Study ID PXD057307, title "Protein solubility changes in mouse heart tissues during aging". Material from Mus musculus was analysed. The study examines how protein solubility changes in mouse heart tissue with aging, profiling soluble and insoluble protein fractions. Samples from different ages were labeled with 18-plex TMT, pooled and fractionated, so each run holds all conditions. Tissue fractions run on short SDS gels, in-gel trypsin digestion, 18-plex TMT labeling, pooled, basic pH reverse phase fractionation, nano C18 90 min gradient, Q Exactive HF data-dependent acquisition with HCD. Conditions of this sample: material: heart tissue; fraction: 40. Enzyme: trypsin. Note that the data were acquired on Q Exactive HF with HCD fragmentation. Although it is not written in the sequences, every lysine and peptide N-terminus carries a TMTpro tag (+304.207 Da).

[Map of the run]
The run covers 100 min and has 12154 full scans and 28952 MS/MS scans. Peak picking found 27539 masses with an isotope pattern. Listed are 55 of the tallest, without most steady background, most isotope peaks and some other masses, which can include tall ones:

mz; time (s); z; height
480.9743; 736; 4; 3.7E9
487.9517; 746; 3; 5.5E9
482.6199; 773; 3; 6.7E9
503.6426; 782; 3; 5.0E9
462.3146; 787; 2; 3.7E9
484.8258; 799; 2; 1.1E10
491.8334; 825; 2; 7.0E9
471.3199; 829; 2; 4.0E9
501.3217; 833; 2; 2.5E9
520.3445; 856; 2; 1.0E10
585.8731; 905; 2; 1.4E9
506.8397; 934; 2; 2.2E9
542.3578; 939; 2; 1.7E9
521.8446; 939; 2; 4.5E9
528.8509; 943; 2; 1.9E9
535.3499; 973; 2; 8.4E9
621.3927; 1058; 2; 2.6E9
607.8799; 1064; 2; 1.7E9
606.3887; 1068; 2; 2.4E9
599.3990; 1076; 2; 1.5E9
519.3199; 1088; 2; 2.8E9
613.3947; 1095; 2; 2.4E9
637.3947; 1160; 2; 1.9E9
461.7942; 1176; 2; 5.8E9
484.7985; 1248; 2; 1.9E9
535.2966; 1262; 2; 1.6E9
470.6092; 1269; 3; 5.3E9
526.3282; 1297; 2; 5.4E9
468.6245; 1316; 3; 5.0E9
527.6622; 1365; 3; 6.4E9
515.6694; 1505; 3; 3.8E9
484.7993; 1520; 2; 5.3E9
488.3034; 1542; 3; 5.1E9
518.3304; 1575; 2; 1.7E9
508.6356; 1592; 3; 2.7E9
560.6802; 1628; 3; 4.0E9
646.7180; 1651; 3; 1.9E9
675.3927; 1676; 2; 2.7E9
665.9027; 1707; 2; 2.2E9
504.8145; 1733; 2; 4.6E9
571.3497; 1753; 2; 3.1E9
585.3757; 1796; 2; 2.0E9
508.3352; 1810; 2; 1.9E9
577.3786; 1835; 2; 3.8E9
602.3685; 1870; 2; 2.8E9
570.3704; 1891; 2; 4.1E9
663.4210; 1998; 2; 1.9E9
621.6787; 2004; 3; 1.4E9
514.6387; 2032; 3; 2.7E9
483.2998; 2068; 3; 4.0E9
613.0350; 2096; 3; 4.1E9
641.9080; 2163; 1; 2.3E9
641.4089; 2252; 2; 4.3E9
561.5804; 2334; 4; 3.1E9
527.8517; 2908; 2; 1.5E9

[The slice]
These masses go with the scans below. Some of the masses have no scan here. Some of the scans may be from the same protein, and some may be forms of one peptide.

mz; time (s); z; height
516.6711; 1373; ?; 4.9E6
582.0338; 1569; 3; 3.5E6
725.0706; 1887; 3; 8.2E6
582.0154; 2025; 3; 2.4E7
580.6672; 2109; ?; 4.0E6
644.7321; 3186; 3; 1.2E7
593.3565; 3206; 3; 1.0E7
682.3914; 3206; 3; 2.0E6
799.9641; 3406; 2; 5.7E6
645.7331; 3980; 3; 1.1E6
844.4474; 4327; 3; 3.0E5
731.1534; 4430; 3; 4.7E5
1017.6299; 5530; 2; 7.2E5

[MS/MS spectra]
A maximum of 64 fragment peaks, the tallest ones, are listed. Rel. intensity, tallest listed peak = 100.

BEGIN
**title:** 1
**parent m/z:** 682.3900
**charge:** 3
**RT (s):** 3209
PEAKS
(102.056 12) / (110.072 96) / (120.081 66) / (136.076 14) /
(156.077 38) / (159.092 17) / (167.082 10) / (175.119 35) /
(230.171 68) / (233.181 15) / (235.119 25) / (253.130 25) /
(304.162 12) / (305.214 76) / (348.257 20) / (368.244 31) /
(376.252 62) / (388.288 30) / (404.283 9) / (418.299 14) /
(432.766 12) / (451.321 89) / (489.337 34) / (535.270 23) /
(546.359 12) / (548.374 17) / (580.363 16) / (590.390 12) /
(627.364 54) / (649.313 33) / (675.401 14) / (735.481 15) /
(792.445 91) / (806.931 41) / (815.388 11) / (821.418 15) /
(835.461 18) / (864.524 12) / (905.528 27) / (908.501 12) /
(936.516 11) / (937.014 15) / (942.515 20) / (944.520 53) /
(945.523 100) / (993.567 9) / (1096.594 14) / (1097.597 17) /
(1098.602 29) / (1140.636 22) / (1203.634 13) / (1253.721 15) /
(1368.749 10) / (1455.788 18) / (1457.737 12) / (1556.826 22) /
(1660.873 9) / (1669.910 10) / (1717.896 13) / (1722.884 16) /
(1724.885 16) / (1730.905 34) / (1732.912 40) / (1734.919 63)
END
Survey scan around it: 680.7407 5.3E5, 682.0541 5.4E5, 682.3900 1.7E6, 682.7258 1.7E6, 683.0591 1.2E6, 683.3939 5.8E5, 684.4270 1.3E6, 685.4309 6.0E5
Peak assignments: 792.445 is b5, 451.321 is y1, 305.214 is tag ion, 120.081 is immonium F, 376.252 is b1, 627.364 is y7^2, 489.337 is b2, 368.244 is y3^2, 905.528 is b6, 1140.636 is y6, 1556.826 is y10, 348.257 is a1, 1455.788 is y9, 835.461 is y11^2, 735.481 is y3, 1253.721 is y7, 590.390 is b3, 432.766 is y4^2, 864.524 is y4, 102.056 is immonium E, 1368.749 is y8, 1669.910 is y11, 993.567 is y5
Candidate peptides: {"ALTSDIFEEQRK": 0.99}

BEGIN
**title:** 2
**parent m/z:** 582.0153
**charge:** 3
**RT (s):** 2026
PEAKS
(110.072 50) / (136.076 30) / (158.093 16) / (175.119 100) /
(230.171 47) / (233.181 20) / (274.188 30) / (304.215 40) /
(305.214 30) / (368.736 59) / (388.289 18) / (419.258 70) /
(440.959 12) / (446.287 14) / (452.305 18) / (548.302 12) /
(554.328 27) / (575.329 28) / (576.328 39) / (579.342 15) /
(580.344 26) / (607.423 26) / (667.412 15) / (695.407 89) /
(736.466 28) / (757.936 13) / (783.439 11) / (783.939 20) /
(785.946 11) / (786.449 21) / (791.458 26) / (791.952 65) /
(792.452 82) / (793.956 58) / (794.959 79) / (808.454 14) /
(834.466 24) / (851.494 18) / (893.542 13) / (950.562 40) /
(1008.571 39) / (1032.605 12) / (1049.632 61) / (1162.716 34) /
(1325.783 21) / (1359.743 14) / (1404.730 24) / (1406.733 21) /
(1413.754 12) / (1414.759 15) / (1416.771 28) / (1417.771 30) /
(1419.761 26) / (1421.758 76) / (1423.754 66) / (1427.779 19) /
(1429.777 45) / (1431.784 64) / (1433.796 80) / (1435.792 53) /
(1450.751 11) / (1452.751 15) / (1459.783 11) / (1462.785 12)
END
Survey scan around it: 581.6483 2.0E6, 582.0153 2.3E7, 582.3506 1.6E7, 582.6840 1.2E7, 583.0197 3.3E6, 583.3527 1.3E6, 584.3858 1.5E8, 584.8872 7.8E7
Peak assignments: 175.119 is y1, 695.407 is b3, 419.258 is b1, 1049.632 is y6, 368.736 is y3^2, 950.562 is y5, 304.215 is y2^2, 1008.571 is b6, 1162.716 is y7, 305.214 is tag ion, 136.076 is immonium Y, 736.466 is y3, 554.328 is a2, 607.423 is y2, 834.466 is y4-NH3, 1325.783 is y8, 851.494 is y4, 158.093 is y1-NH3, 667.412 is a3, 893.542 is b5, 1032.605 is y6-NH3
Candidate peptides: {"NYIVVDEKR": 0.99}

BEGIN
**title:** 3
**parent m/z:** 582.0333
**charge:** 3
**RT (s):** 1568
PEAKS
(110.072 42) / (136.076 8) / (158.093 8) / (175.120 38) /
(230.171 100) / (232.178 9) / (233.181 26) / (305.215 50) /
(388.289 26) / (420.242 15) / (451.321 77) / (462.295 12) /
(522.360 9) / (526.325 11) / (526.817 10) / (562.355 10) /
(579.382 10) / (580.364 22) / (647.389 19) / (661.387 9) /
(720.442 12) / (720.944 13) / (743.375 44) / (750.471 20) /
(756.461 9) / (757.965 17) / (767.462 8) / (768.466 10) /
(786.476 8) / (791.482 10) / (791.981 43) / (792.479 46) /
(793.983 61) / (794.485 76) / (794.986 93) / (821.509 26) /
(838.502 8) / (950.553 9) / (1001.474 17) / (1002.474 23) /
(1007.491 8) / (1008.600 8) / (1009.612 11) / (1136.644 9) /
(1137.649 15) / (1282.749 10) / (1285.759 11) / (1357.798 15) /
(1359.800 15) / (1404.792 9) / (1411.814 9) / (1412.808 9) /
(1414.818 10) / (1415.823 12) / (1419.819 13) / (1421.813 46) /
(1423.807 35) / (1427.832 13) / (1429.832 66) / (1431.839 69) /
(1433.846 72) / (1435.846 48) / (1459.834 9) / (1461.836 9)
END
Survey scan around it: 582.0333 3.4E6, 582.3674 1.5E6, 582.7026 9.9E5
Peak assignments: 451.321 is y1, 305.215 is tag ion, 821.509 is y5, 580.364 is y2, 750.471 is y4, 647.389 is b7^2, 462.295 is b3^2, 526.325 is b5^2, 562.355 is y2-H2O, 950.553 is y6
Candidate peptides: {"GKEAGIEK": 0.90}

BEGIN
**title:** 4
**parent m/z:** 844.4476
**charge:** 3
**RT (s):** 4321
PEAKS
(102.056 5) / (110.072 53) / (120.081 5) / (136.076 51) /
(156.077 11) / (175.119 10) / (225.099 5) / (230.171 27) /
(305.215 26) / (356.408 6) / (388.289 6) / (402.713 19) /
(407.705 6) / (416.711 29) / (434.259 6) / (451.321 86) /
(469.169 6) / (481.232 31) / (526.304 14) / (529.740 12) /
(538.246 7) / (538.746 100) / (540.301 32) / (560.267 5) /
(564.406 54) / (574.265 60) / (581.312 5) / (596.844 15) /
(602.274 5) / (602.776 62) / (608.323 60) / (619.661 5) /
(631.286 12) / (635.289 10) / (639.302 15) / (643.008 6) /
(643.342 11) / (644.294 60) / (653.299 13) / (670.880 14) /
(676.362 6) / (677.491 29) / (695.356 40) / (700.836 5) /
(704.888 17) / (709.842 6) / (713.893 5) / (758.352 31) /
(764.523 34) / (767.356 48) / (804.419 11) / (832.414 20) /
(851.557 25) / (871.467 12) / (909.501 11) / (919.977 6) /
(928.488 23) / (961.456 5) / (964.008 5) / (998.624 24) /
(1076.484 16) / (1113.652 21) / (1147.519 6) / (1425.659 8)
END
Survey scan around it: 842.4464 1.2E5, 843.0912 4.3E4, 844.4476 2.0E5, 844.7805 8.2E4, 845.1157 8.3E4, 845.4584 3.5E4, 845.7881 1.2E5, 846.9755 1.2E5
Peak assignments: 538.746 is b7^2, 451.321 is y1, 602.776 is b9^2, 574.265 is b8^2, 608.323 is b3, 644.294 is b10-H2O^2, 564.406 is y2, 110.072 is immonium H, 767.356 is b12^2, 695.356 is b4, 764.523 is y4, 481.232 is b6^2, 758.352 is b12-H2O^2, 416.711 is b5^2, 677.491 is y3, 305.215 is tag ion, 851.557 is y5, 998.624 is y6, 1113.652 is y7, 832.414 is b5, 1076.484 is b7, 653.299 is b10^2, 529.740 is b7-H2O^2, 804.419 is a5, 1147.519 is b8, 407.705 is b5-H2O^2, 469.169 is int. DSHE, 709.842 is b11^2, 961.456 is b6, 102.056 is immonium E, 120.081 is immonium F, 700.836 is b11-H2O^2, 225.099 is int. SH
Candidate peptides: {"TSDSHEDAGTLDFSSLLK": 0.99}

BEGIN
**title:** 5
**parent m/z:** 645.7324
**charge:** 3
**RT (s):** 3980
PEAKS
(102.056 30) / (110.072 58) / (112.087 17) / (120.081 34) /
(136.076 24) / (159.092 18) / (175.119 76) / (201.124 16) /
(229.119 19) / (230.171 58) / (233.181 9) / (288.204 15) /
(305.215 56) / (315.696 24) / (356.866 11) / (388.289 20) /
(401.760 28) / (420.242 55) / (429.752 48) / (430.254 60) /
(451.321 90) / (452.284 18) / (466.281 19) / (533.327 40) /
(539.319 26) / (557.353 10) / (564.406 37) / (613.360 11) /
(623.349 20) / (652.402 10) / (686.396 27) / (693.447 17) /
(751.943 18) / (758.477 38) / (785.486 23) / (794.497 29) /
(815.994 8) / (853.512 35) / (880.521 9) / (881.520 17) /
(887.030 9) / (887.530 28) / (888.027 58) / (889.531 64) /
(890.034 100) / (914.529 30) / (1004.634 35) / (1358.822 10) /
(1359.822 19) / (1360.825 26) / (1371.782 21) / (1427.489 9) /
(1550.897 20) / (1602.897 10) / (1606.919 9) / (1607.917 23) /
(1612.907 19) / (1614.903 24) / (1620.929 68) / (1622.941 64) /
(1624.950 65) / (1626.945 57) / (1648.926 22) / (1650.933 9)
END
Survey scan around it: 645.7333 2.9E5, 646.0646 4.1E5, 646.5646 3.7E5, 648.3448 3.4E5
Peak assignments: 451.321 is y1, 305.215 is tag ion, 420.242 is b1, 533.327 is b2, 758.477 is y10^2, 564.406 is y2, 1004.634 is y6, 102.056 is immonium E, 914.529 is b5-NH3, 794.497 is y4, 401.760 is b4^2, 686.396 is b9^2, 785.486 is b4-NH3, 1371.782 is b9, 466.281 is b5^2, 112.087 is immonium R-NH3, 693.447 is y3, 613.360 is b8-NH3^2
Candidate peptides: {"DIIREPLTELK": 0.99}

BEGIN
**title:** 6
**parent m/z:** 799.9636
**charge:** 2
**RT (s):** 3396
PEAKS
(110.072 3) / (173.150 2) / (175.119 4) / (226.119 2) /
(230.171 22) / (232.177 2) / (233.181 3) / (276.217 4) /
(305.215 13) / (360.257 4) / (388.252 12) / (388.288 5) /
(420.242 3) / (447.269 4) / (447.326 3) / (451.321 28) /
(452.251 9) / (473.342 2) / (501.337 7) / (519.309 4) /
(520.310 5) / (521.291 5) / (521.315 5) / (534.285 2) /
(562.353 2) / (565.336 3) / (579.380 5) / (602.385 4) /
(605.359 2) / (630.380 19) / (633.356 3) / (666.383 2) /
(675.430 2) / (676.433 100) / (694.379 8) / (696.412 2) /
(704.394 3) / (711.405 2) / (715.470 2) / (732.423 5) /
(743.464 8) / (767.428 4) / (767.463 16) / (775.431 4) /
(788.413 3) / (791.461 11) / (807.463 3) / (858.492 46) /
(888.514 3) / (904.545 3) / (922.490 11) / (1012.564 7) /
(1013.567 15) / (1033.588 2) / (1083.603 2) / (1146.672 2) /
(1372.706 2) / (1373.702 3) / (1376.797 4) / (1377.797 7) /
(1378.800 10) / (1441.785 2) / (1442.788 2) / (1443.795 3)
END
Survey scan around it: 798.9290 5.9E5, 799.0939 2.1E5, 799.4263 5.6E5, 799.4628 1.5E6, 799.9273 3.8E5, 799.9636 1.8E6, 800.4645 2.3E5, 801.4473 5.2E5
Peak assignments: 451.321 is y1, 305.215 is tag ion, 694.379 is y3-NH3, 775.431 is b5, 704.394 is b4, 633.356 is b3, 420.242 is b1, 807.463 is y4-NH3, 888.514 is b6, 711.405 is y3, 534.285 is b2, 562.353 is y2-H2O, 605.359 is a3
Candidate peptides: {"DNVAALMEK": 0.90}
Likely interfering peptide: M[Oxidation]LEIDPQK (2+), giving 565.336 is b2, 579.380 is y2, 676.433 is y3, 791.461 is y4, 904.545 is y5, 922.490 is b5, 1033.588 is y6, 1146.672 is y7

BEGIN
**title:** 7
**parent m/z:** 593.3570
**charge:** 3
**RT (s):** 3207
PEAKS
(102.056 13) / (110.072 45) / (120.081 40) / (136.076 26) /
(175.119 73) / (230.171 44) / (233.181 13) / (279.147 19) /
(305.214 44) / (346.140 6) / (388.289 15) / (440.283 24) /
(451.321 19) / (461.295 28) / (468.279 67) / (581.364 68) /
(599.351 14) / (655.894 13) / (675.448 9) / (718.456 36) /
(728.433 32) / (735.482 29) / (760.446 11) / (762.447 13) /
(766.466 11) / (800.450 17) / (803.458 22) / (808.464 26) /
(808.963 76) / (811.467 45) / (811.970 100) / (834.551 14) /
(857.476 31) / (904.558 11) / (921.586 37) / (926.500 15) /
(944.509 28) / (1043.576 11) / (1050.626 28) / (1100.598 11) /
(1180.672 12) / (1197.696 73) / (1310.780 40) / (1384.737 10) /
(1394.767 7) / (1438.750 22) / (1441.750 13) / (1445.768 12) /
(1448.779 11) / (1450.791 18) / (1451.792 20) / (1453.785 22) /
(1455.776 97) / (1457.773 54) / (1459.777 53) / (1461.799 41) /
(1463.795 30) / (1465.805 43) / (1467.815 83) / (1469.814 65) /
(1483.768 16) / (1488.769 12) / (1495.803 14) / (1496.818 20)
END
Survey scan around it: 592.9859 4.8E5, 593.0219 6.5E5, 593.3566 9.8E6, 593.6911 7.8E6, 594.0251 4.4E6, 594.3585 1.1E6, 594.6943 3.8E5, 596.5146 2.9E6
Peak assignments: 175.119 is y1, 1197.696 is y8, 581.364 is b2, 468.279 is b1, 305.214 is tag ion, 1310.780 is y9, 120.081 is immonium F, 921.586 is y6, 718.456 is y4-NH3, 728.433 is b3, 857.476 is b4, 735.482 is y4, 944.509 is b5, 461.295 is y6^2, 1050.626 is y7, 136.076 is immonium Y, 440.283 is a1, 926.500 is b5-H2O, 834.551 is y5, 599.351 is y8^2, 655.894 is y9^2, 102.056 is immonium E, 1180.672 is y8-NH3, 1043.576 is b6, 904.558 is y6-NH3, 1100.598 is b7
Candidate peptides: {"YIFESVGAKR": 0.99}

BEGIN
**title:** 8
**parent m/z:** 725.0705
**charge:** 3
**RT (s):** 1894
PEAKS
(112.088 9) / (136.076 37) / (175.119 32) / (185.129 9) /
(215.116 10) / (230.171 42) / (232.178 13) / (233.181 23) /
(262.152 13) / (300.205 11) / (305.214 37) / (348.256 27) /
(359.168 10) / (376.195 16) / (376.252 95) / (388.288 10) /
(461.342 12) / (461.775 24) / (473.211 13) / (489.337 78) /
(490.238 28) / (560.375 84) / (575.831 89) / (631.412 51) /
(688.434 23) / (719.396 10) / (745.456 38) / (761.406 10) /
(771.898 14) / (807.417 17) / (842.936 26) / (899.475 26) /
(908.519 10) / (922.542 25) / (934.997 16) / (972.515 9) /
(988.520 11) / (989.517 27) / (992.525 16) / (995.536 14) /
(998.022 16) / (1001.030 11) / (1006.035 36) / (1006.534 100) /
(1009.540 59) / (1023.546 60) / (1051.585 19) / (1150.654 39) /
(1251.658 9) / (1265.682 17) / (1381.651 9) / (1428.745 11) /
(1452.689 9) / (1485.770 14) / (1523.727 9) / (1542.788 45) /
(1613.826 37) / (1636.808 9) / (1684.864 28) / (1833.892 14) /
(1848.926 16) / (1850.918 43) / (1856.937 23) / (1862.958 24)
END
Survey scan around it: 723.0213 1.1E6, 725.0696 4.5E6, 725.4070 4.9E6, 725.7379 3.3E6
Peak assignments: 376.252 is b1, 575.831 is y7^2, 560.375 is b3, 489.337 is b2, 1023.546 is b8, 631.412 is b4, 1542.788 is y11, 1150.654 is y7, 745.456 is b6, 305.214 is tag ion, 136.076 is immonium Y, 1613.826 is y12, 175.119 is y1, 490.238 is y4, 1684.864 is y13, 348.256 is a1, 842.936 is y13^2, 899.475 is y14^2, 922.542 is y5, 461.775 is y5^2, 688.434 is b5, 1051.585 is y6, 807.417 is y12^2, 1265.682 is y8, 376.195 is y3, 771.898 is y11^2, 1485.770 is y10, 473.211 is y4-NH3, 262.152 is y2, 461.342 is a2, 1428.745 is y9, 719.396 is parent-NH3^3, 359.168 is y3-NH3, 908.519 is b7, 112.088 is immonium R-NH3, 1251.658 is b10, 185.129 is int. LA
Candidate peptides: {"ALAAGGYDVEKNNSR": 0.99}

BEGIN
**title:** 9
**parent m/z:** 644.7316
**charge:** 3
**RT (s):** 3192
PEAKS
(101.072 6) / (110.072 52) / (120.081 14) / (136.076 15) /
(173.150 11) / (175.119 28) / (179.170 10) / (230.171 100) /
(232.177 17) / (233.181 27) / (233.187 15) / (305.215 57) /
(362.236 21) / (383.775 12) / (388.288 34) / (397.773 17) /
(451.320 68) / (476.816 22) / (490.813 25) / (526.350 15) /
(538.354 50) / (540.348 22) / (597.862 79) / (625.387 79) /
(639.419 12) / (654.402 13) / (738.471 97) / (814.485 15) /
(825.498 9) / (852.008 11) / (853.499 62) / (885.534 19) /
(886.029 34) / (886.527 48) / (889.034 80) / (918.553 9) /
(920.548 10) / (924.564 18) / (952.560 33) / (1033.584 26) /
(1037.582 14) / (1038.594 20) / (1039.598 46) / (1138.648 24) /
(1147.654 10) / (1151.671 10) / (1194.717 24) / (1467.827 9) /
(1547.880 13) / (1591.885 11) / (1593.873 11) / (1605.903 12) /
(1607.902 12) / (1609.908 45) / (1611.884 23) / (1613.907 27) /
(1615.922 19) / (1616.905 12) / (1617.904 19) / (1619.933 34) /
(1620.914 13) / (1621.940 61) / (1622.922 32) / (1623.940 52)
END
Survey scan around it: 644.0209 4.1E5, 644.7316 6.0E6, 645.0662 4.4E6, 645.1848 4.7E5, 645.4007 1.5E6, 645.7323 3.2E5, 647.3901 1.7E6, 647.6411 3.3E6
Peak assignments: 738.471 is y4, 625.387 is y3, 597.862 is b5^2, 451.320 is y1, 853.499 is y5, 305.215 is tag ion, 538.354 is y2, 952.560 is y6, 490.813 is b3^2, 1138.648 is y7, 1194.717 is b5, 540.348 is b4^2, 362.236 is b1, 397.773 is b2^2, 654.402 is b6^2
Candidate peptides: {"GKWVDLSSK": 0.99}

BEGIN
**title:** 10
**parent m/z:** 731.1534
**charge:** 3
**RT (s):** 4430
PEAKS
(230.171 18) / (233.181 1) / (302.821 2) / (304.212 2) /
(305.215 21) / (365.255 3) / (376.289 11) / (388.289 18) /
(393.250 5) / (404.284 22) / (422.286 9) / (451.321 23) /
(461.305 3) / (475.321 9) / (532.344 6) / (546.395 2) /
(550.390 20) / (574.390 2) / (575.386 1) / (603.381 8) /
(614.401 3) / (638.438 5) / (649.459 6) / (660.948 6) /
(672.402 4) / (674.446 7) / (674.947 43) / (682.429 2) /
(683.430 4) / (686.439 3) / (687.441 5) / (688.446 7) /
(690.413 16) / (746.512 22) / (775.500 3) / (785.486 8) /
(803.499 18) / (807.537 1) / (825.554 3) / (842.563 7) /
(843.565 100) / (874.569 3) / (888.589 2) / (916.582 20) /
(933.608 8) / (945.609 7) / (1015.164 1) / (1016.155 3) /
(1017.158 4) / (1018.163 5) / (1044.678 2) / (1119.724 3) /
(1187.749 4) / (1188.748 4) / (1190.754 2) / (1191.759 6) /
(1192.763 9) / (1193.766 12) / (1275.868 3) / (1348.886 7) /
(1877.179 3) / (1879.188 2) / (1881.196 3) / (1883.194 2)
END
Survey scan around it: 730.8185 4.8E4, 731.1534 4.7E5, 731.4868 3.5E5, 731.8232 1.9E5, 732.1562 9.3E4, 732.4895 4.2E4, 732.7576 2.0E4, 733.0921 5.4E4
Peak assignments: 843.565 is y5, 674.947 is b8^2, 451.321 is y1, 404.284 is b1, 746.512 is y4, 305.215 is tag ion, 550.390 is y2, 916.582 is b7, 803.499 is b6, 690.413 is b5, 376.289 is a1, 422.286 is y5^2, 475.321 is b2, 603.381 is b4, 785.486 is b6-H2O, 1348.886 is b8, 649.459 is y3, 532.344 is b3, 638.438 is y6^2, 393.250 is int. PPVV, 672.402 is b5-H2O, 1275.868 is y6, 775.500 is a6, 546.395 is int. LK, 888.589 is a7, 575.386 is a4
Candidate peptides: {"VAGASLLKPPVVK": 0.99}

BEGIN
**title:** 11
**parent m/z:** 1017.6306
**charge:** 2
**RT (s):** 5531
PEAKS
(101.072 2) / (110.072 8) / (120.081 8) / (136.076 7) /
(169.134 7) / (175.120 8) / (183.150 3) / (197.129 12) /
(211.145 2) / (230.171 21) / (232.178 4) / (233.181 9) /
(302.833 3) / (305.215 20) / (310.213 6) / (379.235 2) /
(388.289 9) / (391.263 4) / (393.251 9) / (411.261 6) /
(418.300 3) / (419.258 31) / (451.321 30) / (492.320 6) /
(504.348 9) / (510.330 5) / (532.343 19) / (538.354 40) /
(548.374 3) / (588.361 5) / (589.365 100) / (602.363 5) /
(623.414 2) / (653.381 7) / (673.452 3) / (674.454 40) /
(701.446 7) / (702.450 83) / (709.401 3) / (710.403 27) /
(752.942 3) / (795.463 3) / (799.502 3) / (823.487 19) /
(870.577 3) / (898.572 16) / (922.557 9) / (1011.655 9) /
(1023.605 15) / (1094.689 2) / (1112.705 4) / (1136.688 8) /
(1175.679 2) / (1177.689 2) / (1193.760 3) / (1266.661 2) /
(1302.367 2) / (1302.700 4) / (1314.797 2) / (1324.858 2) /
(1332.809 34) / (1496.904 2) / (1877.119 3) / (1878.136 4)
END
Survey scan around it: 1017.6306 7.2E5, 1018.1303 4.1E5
Peak assignments: 589.365 is b3, 702.450 is b4, 674.454 is a4, 538.354 is y2, 1332.809 is y10, 419.258 is b1, 451.321 is y1, 710.403 is y4, 305.215 is tag ion, 532.343 is b2, 823.487 is y5, 898.572 is b6, 1023.605 is y7, 197.129 is int. PV, 922.557 is y6, 504.348 is a2, 1011.655 is b7, 1136.688 is y8, 653.381 is y3, 169.134 is int. PV-CO, 310.213 is int. IPV, 411.261 is int. PVIT, 510.330 is int. PVITV, 1112.705 is b8, 391.263 is a1, 870.577 is a6, 1193.760 is b9-H2O, 799.502 is b5, 183.150 is int. IP-CO, 1496.904 is b12, 1314.797 is y10-H2O, 1324.858 is b10, 1094.689 is b8-H2O, 211.145 is int. IP, 623.414 is int. PVITVL
Candidate peptides: {"NLGIPVITVLGDSK": 0.99}

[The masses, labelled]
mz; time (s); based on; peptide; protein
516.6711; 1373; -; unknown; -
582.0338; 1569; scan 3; GKEAGIEK; Macf1
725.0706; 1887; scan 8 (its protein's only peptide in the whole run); ALAAGGYDVEKNNSR; H1-5 (rests on one peptide)
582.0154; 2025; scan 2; NYIVVDEKR; Myo18a
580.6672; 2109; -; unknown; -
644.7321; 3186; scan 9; GKWVDLSSK; Mybpc3
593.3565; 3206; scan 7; YIFESVGAKR; Mybpc3
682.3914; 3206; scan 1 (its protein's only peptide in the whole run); ALTSDIFEEQRK; Nqo2 (rests on one peptide)
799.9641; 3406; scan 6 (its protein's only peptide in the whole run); DNVAALMEK; Vrk1 (rests on one peptide)
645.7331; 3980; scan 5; DIIREPLTELK; Macf1
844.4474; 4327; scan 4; TSDSHEDAGTLDFSSLLK; a variant or close relative of Mybpc3
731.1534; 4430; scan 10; VAGASLLKPPVVK; Mybpc3
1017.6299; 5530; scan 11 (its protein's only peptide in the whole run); NLGIPVITVLGDSK; Ckap5 (rests on one peptide)

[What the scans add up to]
- Scans 3 and 5: 2 peptides of Microtubule-actin cross-linking factor 1, isoforms 1/2/3/4 (Macf1, Q9QXZ0). These scans cover residues 2999-3006 and 6147-6157 of its 7354 residues.
- Scans 4, 7, 9 and 10: 4 peptides of Myosin-binding protein C, cardiac-type (Mybpc3, O70468) or of its close relatives.